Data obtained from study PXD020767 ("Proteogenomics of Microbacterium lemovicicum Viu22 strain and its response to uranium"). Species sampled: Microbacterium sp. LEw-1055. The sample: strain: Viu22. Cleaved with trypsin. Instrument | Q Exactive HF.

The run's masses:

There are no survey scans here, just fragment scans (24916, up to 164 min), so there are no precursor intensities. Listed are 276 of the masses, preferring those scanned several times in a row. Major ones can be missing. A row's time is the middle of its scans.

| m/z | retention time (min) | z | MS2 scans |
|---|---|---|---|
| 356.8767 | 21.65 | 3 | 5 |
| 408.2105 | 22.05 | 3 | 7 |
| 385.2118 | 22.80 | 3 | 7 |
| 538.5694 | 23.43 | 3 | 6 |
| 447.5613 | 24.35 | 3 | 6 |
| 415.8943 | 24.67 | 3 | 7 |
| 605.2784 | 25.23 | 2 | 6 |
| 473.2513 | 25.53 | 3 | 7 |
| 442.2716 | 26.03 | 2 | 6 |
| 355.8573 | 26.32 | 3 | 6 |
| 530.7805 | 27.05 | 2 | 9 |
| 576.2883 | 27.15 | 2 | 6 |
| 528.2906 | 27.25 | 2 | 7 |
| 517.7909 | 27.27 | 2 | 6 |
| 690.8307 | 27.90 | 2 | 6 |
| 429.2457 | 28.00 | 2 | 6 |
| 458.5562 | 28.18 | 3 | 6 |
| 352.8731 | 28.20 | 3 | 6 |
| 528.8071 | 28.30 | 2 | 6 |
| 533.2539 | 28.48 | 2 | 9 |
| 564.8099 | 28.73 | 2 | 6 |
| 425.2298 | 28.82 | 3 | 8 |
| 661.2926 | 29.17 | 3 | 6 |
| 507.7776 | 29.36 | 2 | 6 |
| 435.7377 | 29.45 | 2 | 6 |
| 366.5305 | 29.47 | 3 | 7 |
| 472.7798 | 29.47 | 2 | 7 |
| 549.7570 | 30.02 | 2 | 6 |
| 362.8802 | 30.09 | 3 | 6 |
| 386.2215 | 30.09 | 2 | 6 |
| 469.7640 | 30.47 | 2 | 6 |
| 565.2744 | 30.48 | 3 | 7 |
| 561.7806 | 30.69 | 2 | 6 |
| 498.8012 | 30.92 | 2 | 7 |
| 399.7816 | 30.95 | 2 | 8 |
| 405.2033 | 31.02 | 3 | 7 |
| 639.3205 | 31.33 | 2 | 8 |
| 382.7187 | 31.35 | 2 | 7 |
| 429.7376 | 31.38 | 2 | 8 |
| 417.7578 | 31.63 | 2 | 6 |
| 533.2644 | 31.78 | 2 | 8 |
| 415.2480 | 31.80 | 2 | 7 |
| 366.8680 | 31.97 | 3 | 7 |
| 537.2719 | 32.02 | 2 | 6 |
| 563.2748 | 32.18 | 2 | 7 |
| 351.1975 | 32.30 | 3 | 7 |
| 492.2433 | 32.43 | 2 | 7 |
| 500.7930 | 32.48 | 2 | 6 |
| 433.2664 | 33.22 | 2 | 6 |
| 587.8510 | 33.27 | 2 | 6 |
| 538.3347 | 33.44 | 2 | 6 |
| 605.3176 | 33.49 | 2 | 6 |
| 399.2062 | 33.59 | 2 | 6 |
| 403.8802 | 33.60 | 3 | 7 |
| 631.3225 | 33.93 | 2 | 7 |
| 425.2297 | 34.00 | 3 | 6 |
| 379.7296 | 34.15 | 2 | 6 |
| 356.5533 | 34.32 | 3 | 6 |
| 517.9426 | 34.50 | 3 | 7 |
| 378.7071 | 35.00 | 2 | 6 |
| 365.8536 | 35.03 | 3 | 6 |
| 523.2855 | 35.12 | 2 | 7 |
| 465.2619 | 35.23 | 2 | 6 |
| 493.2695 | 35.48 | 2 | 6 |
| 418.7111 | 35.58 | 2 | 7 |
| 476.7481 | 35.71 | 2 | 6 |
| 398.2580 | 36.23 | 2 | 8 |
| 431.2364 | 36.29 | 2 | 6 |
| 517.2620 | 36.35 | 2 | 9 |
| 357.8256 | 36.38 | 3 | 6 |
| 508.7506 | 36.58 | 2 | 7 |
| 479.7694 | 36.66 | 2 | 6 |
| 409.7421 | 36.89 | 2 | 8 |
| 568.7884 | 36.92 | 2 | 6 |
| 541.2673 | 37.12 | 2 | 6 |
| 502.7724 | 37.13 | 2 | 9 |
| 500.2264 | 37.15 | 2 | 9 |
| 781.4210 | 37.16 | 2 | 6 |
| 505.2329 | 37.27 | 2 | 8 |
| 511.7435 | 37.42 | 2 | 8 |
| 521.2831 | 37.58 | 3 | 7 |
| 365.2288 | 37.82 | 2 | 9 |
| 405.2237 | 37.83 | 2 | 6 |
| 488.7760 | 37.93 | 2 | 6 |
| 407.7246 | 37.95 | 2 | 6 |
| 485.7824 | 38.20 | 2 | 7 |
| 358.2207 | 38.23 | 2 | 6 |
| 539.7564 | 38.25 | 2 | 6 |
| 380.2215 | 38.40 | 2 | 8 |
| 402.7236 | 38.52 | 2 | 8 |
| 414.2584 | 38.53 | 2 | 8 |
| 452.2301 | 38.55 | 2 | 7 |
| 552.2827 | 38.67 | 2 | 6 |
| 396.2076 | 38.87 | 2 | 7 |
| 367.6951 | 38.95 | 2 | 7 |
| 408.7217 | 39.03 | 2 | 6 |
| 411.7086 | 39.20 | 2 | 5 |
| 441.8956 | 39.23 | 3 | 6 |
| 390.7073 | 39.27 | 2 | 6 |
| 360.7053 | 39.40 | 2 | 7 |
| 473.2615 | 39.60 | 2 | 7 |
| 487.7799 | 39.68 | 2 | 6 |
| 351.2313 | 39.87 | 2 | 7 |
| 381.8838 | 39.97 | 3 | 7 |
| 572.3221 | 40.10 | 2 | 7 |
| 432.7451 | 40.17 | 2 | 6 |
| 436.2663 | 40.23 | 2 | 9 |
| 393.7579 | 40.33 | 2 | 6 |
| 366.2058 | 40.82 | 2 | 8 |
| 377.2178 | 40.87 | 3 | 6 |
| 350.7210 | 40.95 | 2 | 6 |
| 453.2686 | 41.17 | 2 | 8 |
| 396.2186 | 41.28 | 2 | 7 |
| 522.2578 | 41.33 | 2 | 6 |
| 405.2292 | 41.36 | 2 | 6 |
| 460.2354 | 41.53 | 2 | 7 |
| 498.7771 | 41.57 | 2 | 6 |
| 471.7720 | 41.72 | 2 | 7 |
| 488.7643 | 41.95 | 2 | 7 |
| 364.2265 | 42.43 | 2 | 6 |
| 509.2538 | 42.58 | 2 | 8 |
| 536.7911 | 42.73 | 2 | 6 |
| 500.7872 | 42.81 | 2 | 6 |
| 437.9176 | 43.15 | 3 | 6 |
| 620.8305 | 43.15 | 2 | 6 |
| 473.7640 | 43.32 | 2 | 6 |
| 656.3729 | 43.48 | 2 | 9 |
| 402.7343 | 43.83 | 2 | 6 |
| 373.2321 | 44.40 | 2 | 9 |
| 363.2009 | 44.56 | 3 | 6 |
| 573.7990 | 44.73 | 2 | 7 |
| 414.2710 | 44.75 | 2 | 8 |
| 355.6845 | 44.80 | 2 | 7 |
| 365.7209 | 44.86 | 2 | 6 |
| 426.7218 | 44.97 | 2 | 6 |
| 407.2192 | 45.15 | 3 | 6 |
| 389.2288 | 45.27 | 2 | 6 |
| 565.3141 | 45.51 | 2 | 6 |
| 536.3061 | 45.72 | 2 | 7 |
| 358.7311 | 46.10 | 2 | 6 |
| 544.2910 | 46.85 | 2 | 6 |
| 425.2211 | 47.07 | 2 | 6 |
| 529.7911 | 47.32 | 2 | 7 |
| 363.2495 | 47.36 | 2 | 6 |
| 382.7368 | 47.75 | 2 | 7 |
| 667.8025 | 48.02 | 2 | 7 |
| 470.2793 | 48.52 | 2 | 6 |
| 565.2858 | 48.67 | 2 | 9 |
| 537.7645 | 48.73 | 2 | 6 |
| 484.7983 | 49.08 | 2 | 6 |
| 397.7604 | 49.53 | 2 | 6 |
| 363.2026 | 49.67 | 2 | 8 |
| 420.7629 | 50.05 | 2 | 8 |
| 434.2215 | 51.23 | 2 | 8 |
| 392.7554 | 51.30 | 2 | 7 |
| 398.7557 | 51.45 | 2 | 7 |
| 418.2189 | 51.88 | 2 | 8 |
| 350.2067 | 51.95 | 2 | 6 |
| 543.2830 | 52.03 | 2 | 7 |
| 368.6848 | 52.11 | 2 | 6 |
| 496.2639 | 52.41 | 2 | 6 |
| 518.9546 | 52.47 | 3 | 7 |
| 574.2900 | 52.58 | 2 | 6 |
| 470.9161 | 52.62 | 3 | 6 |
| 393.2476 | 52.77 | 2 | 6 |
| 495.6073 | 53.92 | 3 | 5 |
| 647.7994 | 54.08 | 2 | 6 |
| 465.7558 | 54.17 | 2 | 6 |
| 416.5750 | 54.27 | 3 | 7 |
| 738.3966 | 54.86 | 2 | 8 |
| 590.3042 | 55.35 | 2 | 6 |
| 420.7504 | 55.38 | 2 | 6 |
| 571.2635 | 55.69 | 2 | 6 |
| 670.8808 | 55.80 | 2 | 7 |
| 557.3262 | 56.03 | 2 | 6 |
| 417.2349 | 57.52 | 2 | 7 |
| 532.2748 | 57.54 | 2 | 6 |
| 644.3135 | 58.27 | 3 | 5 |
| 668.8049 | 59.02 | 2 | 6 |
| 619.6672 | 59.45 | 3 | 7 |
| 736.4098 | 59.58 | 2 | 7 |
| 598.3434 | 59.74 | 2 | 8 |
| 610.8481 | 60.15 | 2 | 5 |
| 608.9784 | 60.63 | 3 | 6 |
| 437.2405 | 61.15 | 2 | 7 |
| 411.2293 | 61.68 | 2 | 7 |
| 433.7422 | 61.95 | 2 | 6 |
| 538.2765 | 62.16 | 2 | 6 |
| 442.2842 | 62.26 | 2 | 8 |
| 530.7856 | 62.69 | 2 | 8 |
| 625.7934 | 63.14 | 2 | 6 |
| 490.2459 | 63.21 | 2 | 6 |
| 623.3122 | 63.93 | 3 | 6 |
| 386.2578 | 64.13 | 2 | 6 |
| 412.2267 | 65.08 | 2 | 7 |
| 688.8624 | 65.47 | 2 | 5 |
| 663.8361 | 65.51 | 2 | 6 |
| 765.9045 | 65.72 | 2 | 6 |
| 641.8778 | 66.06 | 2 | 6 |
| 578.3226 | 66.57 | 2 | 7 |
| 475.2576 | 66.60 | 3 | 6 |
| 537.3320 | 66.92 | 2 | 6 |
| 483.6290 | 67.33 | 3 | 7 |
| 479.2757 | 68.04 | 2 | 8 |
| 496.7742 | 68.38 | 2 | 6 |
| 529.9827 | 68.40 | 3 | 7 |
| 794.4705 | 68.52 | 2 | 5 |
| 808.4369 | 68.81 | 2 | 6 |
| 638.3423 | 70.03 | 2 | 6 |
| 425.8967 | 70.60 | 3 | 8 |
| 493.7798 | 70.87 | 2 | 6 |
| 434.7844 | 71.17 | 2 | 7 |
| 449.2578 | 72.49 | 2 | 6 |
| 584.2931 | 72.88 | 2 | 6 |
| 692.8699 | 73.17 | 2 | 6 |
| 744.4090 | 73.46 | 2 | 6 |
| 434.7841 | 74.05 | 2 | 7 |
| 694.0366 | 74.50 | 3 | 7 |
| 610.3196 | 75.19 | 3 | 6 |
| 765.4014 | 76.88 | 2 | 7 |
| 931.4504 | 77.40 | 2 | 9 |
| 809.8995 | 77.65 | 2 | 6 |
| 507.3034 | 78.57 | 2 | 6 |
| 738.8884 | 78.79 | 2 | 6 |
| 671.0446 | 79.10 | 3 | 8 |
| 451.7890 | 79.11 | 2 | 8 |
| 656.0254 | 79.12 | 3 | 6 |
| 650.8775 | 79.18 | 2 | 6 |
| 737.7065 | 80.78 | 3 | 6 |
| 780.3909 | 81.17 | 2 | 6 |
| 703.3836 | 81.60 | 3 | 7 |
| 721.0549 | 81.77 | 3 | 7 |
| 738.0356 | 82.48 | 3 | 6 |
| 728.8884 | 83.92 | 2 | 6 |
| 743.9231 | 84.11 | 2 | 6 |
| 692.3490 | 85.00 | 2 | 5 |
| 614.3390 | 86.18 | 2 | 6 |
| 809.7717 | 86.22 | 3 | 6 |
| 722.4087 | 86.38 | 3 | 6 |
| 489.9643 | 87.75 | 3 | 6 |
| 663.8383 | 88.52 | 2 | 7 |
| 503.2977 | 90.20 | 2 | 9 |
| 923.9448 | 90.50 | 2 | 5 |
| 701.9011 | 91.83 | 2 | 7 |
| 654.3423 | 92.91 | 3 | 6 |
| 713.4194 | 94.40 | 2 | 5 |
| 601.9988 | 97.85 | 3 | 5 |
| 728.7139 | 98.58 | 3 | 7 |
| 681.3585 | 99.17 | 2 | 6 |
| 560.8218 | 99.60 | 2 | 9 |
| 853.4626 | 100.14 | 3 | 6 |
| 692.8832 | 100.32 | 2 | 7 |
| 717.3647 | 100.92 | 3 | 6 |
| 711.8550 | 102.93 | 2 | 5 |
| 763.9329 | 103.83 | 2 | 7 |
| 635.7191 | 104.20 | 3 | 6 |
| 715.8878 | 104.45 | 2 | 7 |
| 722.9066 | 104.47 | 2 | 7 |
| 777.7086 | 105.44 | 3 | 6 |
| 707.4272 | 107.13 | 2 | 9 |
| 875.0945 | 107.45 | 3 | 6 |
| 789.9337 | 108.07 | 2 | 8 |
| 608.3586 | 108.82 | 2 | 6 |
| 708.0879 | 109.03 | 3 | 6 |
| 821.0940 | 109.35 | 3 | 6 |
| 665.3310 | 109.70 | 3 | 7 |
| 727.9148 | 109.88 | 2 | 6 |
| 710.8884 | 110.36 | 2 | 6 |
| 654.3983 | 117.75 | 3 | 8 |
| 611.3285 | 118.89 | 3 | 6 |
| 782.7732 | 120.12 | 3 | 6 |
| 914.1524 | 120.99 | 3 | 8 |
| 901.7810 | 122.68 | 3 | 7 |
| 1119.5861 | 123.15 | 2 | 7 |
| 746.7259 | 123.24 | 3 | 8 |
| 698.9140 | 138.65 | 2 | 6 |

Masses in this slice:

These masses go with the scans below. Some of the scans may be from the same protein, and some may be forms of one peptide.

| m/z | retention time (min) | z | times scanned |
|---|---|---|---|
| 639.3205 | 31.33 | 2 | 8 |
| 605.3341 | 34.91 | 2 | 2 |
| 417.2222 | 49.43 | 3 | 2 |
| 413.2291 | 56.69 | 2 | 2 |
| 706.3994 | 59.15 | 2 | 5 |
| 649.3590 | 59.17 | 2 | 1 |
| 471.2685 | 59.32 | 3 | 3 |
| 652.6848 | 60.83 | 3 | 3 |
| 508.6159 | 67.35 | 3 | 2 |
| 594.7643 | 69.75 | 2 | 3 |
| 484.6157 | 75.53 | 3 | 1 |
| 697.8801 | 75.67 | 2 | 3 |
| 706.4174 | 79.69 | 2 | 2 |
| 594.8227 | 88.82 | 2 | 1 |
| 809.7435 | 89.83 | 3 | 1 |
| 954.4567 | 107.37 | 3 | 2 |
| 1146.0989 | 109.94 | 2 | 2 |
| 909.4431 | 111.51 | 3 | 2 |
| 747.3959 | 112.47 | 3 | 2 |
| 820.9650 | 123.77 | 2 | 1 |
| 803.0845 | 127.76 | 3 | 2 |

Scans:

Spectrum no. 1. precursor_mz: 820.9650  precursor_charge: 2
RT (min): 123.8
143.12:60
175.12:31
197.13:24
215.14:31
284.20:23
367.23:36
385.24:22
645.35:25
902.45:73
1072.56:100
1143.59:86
Possible identities:
1) GILTLAGIAADELVER | 0.90
Fragment ions:
143.12:60 "a2"
175.12:31 "y1"
197.13:24 "internal LT-H2O"
215.14:31 "internal LT"
284.20:23 "b3"
367.23:36 "b4-H2O"
385.24:22 "b4"
645.35:25 "y5"
902.45:73 "y8"
1072.56:100 "y10"
1143.59:86 "y11"

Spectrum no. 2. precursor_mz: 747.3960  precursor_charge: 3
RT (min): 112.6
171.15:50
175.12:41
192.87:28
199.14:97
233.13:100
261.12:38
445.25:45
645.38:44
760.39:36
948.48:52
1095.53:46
Possible identities:
1) VVIFGAGAGLPYFSTDTVAAQR | 0.90
Protein: UMP kinase (pyrH, A0ACD4B1L8, Microbacterium maritypicum)
Fragment ions:
171.15:50 "a2"
175.12:41 "y1"
192.87:28 "unassigned"
199.14:97 "b2"
233.13:100 "internal PY-CO"
261.12:38 "internal PY"
445.25:45 "y4"
645.38:44 "y6"
760.39:36 "y7"
948.48:52 "y9"
1095.53:46 "y10"

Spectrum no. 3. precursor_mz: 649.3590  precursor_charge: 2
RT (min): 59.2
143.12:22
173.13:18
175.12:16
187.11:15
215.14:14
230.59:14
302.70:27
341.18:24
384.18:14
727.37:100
Possible identities:
1) VSITGIPAGTPER | 0.90
Fragment ions:
143.12:22 "unassigned"
173.13:18 "unassigned"
175.12:16 "y1"
187.11:15 "b2"
215.14:14 "internal IT"
230.59:14 "unassigned"
302.70:27 "unassigned"
341.18:24 "unassigned"
384.18:14 "y3-NH3"
727.37:100 "y7"

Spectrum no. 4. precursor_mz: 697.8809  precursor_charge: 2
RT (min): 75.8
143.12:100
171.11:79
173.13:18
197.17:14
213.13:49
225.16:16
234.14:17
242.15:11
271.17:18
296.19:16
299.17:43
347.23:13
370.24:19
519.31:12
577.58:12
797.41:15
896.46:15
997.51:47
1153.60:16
Possible identities:
1) GLAGVTVDYTAISK | 0.99
Protein: Citrate synthase (RSA3_10625, A0A147F743, Microbacterium testaceum)
Fragment ions:
143.12:100 "a2"
171.11:79 "b2"
173.13:18 "unassigned"
197.17:14 "unassigned"
213.13:49 "unassigned"
225.16:16 "unassigned"
234.14:17 "y2"
242.15:11 "b3"
271.17:18 "a4"
296.19:16 "unassigned"
299.17:43 "b4"
347.23:13 "y3"
370.24:19 "unassigned"
519.31:12 "y5"
577.58:12 "unassigned"
797.41:15 "y7"
896.46:15 "y8"
997.51:47 "y9"
1153.60:16 "y11"

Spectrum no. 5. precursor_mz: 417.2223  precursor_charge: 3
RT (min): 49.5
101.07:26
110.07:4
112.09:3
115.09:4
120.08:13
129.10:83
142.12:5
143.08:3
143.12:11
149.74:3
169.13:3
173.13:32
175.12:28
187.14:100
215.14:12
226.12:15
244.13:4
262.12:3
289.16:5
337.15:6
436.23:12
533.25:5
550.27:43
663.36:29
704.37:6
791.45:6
Possible identities:
1) TLEDKINFNR | 0.99
Fragment ions:
101.07:26 "unassigned"
110.07:4 "unassigned"
112.09:3 "immonium R-NH3"
115.09:4 "unassigned"
120.08:13 "immonium F"
129.10:83 "unassigned"
142.12:5 "unassigned"
143.08:3 "unassigned"
143.12:11 "unassigned"
149.74:3 "unassigned"
169.13:3 "unassigned"
173.13:32 "unassigned"
175.12:28 "y1"
187.14:100 "a2"
215.14:12 "b2"
226.12:15 "unassigned"
244.13:4 "internal DK"
262.12:3 "internal NF"
289.16:5 "y2"
337.15:6 "unassigned"
436.23:12 "y3"
533.25:5 "y4-NH3"
550.27:43 "y4"
663.36:29 "y5"
704.37:6 "unassigned"
791.45:6 "y6"

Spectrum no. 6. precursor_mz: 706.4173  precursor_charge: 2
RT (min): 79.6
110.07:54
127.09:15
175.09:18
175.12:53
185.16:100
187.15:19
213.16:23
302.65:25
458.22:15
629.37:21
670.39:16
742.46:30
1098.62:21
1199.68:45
Possible identities:
1) VITGAEVIALQAAR | 0.90
Fragment ions:
110.07:54 "unassigned"
127.09:15 "unassigned"
175.09:18 "unassigned"
175.12:53 "y1"
185.16:100 "a2"
187.15:19 "unassigned"
213.16:23 "b2"
302.65:25 "unassigned"
458.22:15 "unassigned"
629.37:21 "y6"
670.39:16 "unassigned"
742.46:30 "y7"
1098.62:21 "y11"
1199.68:45 "y12"

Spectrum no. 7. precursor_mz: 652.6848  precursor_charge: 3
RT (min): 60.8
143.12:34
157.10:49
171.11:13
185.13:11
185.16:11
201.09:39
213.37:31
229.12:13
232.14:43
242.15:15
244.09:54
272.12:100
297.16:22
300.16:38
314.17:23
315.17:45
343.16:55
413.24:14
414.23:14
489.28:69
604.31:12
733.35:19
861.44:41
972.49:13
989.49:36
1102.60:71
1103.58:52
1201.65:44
Possible identities:
1) VGDAVEALVLQKEDKEGR | 0.99
Fragment ions:
143.12:34 "internal AV-CO"
157.10:49 "b2"
171.11:13 "internal AV"
185.13:11 "internal AL"
185.16:11 "unassigned"
201.09:39 "internal EA"
213.37:31 "unassigned"
229.12:13 "internal VE"
232.14:43 "y2"
242.15:15 "internal LQ"
244.09:54 "internal GDA"
272.12:100 "b3"
297.16:22 "unassigned"
300.16:38 "internal AVE"
314.17:23 "internal EAL"
315.17:45 "a4"
343.16:55 "b4"
413.24:14 "internal VEAL"
414.23:14 "unassigned"
489.28:69 "y4"
604.31:12 "y5"
733.35:19 "y6"
861.44:41 "y7"
972.49:13 "unassigned"
989.49:36 "y8"
1102.60:71 "unassigned"
1103.58:52 "unassigned"
1201.65:44 "y10"

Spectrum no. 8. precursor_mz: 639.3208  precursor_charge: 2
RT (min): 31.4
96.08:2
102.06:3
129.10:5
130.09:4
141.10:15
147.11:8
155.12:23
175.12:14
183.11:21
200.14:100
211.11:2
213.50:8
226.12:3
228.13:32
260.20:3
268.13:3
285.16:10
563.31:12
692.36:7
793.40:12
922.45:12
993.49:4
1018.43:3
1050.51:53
Possible identities:
1) NIGAETESTTVR | 0.99
Fragment ions:
96.08:2 "unassigned"
102.06:3 "immonium E"
129.10:5 "unassigned"
130.09:4 "unassigned"
141.10:15 "unassigned"
147.11:8 "unassigned"
155.12:23 "unassigned"
175.12:14 "y1"
183.11:21 "unassigned"
200.14:100 "a2"
211.11:2 "b2-NH3"
213.50:8 "unassigned"
226.12:3 "unassigned"
228.13:32 "b2"
260.20:3 "unassigned"
268.13:3 "b3-NH3"
285.16:10 "b3"
563.31:12 "y5"
692.36:7 "y6"
793.40:12 "y7"
922.45:12 "y8"
993.49:4 "y9"
1018.43:3 "unassigned"
1050.51:53 "y10"

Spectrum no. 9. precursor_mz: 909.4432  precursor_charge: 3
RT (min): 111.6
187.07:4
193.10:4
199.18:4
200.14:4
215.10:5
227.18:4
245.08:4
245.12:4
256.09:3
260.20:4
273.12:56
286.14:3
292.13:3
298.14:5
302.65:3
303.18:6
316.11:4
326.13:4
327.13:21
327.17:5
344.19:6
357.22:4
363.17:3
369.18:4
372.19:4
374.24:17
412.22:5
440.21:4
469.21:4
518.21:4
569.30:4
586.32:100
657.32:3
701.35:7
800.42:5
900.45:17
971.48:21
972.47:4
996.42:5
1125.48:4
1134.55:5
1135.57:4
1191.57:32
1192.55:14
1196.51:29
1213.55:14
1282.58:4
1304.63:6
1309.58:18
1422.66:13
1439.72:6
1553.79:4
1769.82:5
Possible identities: unknown

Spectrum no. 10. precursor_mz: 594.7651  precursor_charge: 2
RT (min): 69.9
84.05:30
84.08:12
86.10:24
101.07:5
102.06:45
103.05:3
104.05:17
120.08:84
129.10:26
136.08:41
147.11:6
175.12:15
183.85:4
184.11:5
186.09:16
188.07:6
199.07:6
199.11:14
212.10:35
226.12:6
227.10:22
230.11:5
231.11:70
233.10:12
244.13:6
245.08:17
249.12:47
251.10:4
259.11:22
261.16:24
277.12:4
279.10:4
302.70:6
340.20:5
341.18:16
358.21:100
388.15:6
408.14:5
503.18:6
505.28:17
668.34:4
Possible identities:
1) EFEDYFPNK | 0.99
Fragment ions:
84.05:30 "immonium E-H2O"
84.08:12 "immonium K-NH3"
86.10:24 "unassigned"
101.07:5 "unassigned"
102.06:45 "a1"
103.05:3 "unassigned"
104.05:17 "unassigned"
120.08:84 "immonium F"
129.10:26 "y1-H2O"
136.08:41 "immonium Y"
147.11:6 "y1"
175.12:15 "unassigned"
183.85:4 "unassigned"
184.11:5 "internal PN-CO"
186.09:16 "unassigned"
188.07:6 "unassigned"
199.07:6 "unassigned"
199.11:14 "unassigned"
212.10:35 "internal PN"
226.12:6 "unassigned"
227.10:22 "unassigned"
230.11:5 "unassigned"
231.11:70 "unassigned"
233.10:12 "unassigned"
244.13:6 "y2-NH3"
245.08:17 "internal ED"
249.12:47 "a2"
251.10:4 "internal DY-CO"
259.11:22 "b2-H2O"
261.16:24 "y2"
277.12:4 "b2"
279.10:4 "internal DY"
302.70:6 "unassigned"
340.20:5 "y3-H2O"
341.18:16 "y3-NH3"
358.21:100 "y3"
388.15:6 "b3-H2O"
408.14:5 "internal EDY"
503.18:6 "b4-H2O"
505.28:17 "y4"
668.34:4 "y5"

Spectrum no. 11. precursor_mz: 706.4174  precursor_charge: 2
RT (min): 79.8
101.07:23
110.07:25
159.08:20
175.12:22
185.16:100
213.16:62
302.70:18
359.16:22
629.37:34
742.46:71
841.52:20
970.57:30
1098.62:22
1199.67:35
The same precursor as scan 6 and at about the same time. Shared peaks include that scan's b2, y1, y6, y7, y11 and y12.
Possible identities:
1) VITGAEVIALQAAR | 0.99
Fragment ions:
101.07:23 "immonium Q"
110.07:25 "unassigned"
159.08:20 "internal TG"
175.12:22 "y1"
185.16:100 "a2"
213.16:62 "b2"
302.70:18 "unassigned"
359.16:22 "internal TGAE"
629.37:34 "y6"
742.46:71 "y7"
841.52:20 "y8"
970.57:30 "y9"
1098.62:22 "y11"
1199.67:35 "y12"

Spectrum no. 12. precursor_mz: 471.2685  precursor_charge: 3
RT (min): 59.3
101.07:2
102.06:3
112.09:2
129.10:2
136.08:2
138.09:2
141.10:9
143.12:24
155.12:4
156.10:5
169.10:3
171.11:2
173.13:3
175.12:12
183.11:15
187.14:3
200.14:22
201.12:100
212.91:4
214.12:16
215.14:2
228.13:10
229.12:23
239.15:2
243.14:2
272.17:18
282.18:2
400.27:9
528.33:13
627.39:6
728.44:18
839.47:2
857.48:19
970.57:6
Possible identities:
1) DLVNLETVQKPR | 0.99
Fragment ions:
101.07:2 "immonium Q"
102.06:3 "immonium E"
112.09:2 "immonium R-NH3"
129.10:2 "unassigned"
136.08:2 "unassigned"
138.09:2 "unassigned"
141.10:9 "unassigned"
143.12:24 "unassigned"
155.12:4 "unassigned"
156.10:5 "unassigned"
169.10:3 "unassigned"
171.11:2 "unassigned"
173.13:3 "unassigned"
175.12:12 "y1"
183.11:15 "unassigned"
187.14:3 "unassigned"
200.14:22 "internal NL-CO"
201.12:100 "a2"
212.91:4 "unassigned"
214.12:16 "internal VN"
215.14:2 "internal LE-CO"
228.13:10 "internal NL"
229.12:23 "b2"
239.15:2 "unassigned"
243.14:2 "internal LE"
272.17:18 "y2"
282.18:2 "unassigned"
400.27:9 "y3"
528.33:13 "y4"
627.39:6 "y5"
728.44:18 "y6"
839.47:2 "y7-H2O"
857.48:19 "y7"
970.57:6 "y8"

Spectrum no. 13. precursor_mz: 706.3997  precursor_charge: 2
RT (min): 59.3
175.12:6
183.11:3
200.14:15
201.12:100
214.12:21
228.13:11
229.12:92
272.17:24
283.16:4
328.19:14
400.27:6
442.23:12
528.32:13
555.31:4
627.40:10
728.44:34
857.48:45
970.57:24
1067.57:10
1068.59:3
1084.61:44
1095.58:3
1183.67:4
The same neutral mass as scan 12, in a different charge state and at about the same time. Shared peaks include scan 12's y1, y2, y3, y4, y5, y6, y7 and y8.
Possible identities:
1) DLVNLETVQKPR | 0.99
Fragment ions:
175.12:6 "y1"
183.11:3 "unassigned"
200.14:15 "internal NL-CO"
201.12:100 "a2"
214.12:21 "internal VN"
228.13:11 "internal NL"
229.12:92 "b2"
272.17:24 "y2"
283.16:4 "unassigned"
328.19:14 "b3"
400.27:6 "y3"
442.23:12 "b4"
528.32:13 "y4"
555.31:4 "b5"
627.40:10 "y5"
728.44:34 "y6"
857.48:45 "y7"
970.57:24 "y8"
1067.57:10 "y9-NH3"
1068.59:3 "unassigned"
1084.61:44 "y9"
1095.58:3 "unassigned"
1183.67:4 "unassigned"

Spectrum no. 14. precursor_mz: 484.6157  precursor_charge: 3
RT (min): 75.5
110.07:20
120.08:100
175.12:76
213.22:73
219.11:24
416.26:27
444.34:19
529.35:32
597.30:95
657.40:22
Possible identities:
1) LDRPDVVQLLQR | 0.90
Fragment ions:
110.07:20 "unassigned"
120.08:100 "unassigned"
175.12:76 "y1"
213.22:73 "unassigned"
219.11:24 "unassigned"
416.26:27 "y3"
444.34:19 "unassigned"
529.35:32 "y4"
597.30:95 "b5"
657.40:22 "y5"

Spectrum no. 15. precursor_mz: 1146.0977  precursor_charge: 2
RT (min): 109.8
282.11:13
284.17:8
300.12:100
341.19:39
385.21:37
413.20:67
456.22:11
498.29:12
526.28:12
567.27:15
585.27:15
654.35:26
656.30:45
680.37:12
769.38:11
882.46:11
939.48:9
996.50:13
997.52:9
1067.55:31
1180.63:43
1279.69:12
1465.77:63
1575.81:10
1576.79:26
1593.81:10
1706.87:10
Possible identities:
1) TAPSDLLQGEVLANLIAEDGHK | 0.99
Fragment ions:
282.11:13 "internal PSD-H2O"
284.17:8 "y2"
300.12:100 "internal PSD"
341.19:39 "y3"
385.21:37 "unassigned"
413.20:67 "internal PSDL"
456.22:11 "y4"
498.29:12 "unassigned"
526.28:12 "internal PSDLL"
567.27:15 "b6-H2O"
585.27:15 "y5"
654.35:26 "internal PSDLLQ"
656.30:45 "y6"
680.37:12 "b7-H2O"
769.38:11 "y7"
882.46:11 "y8"
939.48:9 "unassigned"
996.50:13 "y9"
997.52:9 "unassigned"
1067.55:31 "y10"
1180.63:43 "y11"
1279.69:12 "y12"
1465.77:63 "y14"
1575.81:10 "y15-H2O"
1576.79:26 "y15-NH3"
1593.81:10 "y15"
1706.87:10 "y16"

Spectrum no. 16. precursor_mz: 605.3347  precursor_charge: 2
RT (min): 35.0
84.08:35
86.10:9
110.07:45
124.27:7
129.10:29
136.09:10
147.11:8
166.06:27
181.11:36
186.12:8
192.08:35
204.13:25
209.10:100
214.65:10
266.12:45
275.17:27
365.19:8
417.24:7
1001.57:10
Possible identities:
1) AHGVLLSDAAAGK | 0.99
Fragment ions:
84.08:35 "immonium K-NH3"
86.10:9 "immonium L/I"
110.07:45 "immonium H"
124.27:7 "unassigned"
129.10:29 "y1-H2O"
136.09:10 "unassigned"
147.11:8 "y1"
166.06:27 "unassigned"
181.11:36 "a2"
186.12:8 "y2-H2O"
192.08:35 "unassigned"
204.13:25 "y2"
209.10:100 "b2"
214.65:10 "unassigned"
266.12:45 "b3"
275.17:27 "y3"
365.19:8 "b4"
417.24:7 "y5"
1001.57:10 "y11"

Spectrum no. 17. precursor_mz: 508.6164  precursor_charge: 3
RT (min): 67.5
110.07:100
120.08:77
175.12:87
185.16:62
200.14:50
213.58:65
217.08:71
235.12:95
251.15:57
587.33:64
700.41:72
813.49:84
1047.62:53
Possible identities:
1) ISEFPHLIVNQAR | 0.90
Protein: 3-hydroxybenzoate 4-monooxygenase (DC432_00130, A0A2T7WZ52, Microbacterium testaceum)
Fragment ions:
110.07:100 "immonium H"
120.08:77 "immonium F"
175.12:87 "y1"
185.16:62 "unassigned"
200.14:50 "unassigned"
213.58:65 "unassigned"
217.08:71 "internal SE"
235.12:95 "internal PH"
251.15:57 "internal HL"
587.33:64 "y5"
700.41:72 "y6"
813.49:84 "y7"
1047.62:53 "y9"

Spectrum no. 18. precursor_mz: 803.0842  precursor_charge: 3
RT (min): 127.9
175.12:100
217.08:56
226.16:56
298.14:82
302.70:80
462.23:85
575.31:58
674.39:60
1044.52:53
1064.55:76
Possible identities:
1) DTVAEEATKVVEAGGLYVLGTER | 0.90
Fragment ions:
175.12:100 "y1"
217.08:56 "b2"
226.16:56 "unassigned"
298.14:82 "b3-H2O"
302.70:80 "unassigned"
462.23:85 "y4"
575.31:58 "y5"
674.39:60 "y6"
1044.52:53 "b10"
1064.55:76 "unassigned"

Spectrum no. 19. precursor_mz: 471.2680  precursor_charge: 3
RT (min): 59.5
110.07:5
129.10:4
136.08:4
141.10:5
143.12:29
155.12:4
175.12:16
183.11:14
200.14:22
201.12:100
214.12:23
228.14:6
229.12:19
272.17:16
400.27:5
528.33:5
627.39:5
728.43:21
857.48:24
The same precursor as scan 12 and at about the same time. Shared peaks include scan 12's b2, y1, y2, y3, y4, y5, y6 and y7.
Possible identities:
1) DLVNLETVQKPR | 0.99
Fragment ions:
110.07:5 "unassigned"
129.10:4 "unassigned"
136.08:4 "unassigned"
141.10:5 "unassigned"
143.12:29 "unassigned"
155.12:4 "unassigned"
175.12:16 "y1"
183.11:14 "unassigned"
200.14:22 "internal NL-CO"
201.12:100 "a2"
214.12:23 "internal VN"
228.14:6 "internal NL"
229.12:19 "b2"
272.17:16 "y2"
400.27:5 "y3"
528.33:5 "y4"
627.39:5 "y5"
728.43:21 "y6"
857.48:24 "y7"

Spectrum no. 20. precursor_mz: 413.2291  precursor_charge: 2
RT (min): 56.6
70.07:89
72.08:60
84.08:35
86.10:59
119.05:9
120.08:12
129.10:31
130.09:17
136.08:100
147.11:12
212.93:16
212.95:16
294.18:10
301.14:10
Possible identities:
1) YPGTLFK | 0.35
Fragment ions:
70.07:89 "immonium P"
72.08:60 "unassigned"
84.08:35 "immonium K-NH3"
86.10:59 "immonium L/I"
119.05:9 "unassigned"
120.08:12 "immonium F"
129.10:31 "y1-H2O"
130.09:17 "y1-NH3"
136.08:100 "immonium Y"
147.11:12 "y1"
212.93:16 "unassigned"
212.95:16 "unassigned"
294.18:10 "y2"
301.14:10 "unassigned"

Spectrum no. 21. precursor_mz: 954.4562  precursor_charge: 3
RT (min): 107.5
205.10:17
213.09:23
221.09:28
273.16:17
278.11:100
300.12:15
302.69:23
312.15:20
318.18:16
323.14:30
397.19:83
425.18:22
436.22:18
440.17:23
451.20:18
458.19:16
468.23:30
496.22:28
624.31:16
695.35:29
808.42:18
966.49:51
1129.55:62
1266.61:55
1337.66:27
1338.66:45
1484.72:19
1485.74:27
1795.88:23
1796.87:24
Possible identities:
1) GYGFIAPSDGTPDVFAHYSAIASTGGFR | 0.90
Fragment ions:
205.10:17 "internal GF"
213.09:23 "internal PD"
221.09:28 "b2"
273.16:17 "unassigned"
278.11:100 "b3"
300.12:15 "internal PSD"
302.69:23 "unassigned"
312.15:20 "internal PDV"
318.18:16 "internal GFI"
323.14:30 "unassigned"
397.19:83 "a4"
425.18:22 "b4"
436.22:18 "y4"
440.17:23 "unassigned"
451.20:18 "unassigned"
458.19:16 "unassigned"
468.23:30 "unassigned"
496.22:28 "unassigned"
624.31:16 "y6"
695.35:29 "y7"
808.42:18 "y8"
966.49:51 "y10"
1129.55:62 "y11"
1266.61:55 "y12"
1337.66:27 "y13"
1338.66:45 "unassigned"
1484.72:19 "y14"
1485.74:27 "unassigned"
1795.88:23 "y17"
1796.87:24 "unassigned"

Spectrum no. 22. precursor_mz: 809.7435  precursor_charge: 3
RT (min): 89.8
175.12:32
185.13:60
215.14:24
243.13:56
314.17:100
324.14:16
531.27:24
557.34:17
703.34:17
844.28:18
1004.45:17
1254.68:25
Possible identities:
1) LEAIPIREDTALTWDADEVNR | 0.90
Fragment ions:
175.12:32 "y1"
185.13:60 "internal AI"
215.14:24 "a2"
243.13:56 "b2"
314.17:100 "b3"
324.14:16 "unassigned"
531.27:24 "unassigned"
557.34:17 "unassigned"
703.34:17 "y6"
844.28:18 "unassigned"
1004.45:17 "y8"
1254.68:25 "unassigned"

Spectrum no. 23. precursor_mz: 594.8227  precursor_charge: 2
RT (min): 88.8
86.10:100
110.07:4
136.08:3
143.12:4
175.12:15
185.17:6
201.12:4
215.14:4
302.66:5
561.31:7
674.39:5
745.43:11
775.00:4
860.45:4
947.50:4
Possible identities:
1) GALSDAILWSR | 0.99
Fragment ions:
86.10:100 "immonium L/I"
110.07:4 "unassigned"
136.08:3 "unassigned"
143.12:4 "unassigned"
175.12:15 "y1"
185.17:6 "unassigned"
201.12:4 "internal LS"
215.14:4 "unassigned"
302.66:5 "unassigned"
561.31:7 "y4"
674.39:5 "y5"
745.43:11 "y6"
775.00:4 "unassigned"
860.45:4 "y7"
947.50:4 "unassigned"

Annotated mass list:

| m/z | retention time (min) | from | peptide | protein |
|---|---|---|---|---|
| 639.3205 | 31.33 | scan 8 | NIGAETESTTVR | - |
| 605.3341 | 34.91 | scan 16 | AHGVLLSDAAAGK | - |
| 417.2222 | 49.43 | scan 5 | TLEDKINFNR | - |
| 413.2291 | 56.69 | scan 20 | YPGTLFK (only a guess) | - |
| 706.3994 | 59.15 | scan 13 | DLVNLETVQKPR | - |
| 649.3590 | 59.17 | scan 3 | VSITGIPAGTPER | - |
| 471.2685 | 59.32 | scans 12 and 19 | DLVNLETVQKPR | - |
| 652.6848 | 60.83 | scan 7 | VGDAVEALVLQKEDKEGR | - |
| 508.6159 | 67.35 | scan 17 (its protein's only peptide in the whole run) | ISEFPHLIVNQAR | 3-hydroxybenzoate 4-monooxygenase (A0A2T7WZ52) (rests on one peptide) |
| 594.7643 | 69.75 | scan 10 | EFEDYFPNK | - |
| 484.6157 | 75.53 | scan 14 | LDRPDVVQLLQR | - |
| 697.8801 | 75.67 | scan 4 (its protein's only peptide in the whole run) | GLAGVTVDYTAISK | Citrate synthase (A0A147F743) (rests on one peptide) |
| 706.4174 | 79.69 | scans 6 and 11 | VITGAEVIALQAAR | - |
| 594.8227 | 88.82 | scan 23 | GALSDAILWSR | - |
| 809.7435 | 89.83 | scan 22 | LEAIPIREDTALTWDADEVNR | - |
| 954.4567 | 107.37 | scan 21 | GYGFIAPSDGTPDVFAHYSAIASTGGFR | - |
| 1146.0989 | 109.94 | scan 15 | TAPSDLLQGEVLANLIAEDGHK | - |
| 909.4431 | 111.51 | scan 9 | unassigned | - |
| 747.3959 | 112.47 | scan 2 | VVIFGAGAGLPYFSTDTVAAQR | pyrH |
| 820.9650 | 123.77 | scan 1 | GILTLAGIAADELVER | - |
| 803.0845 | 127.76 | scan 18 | DTVAEEATKVVEAGGLYVLGTER | - |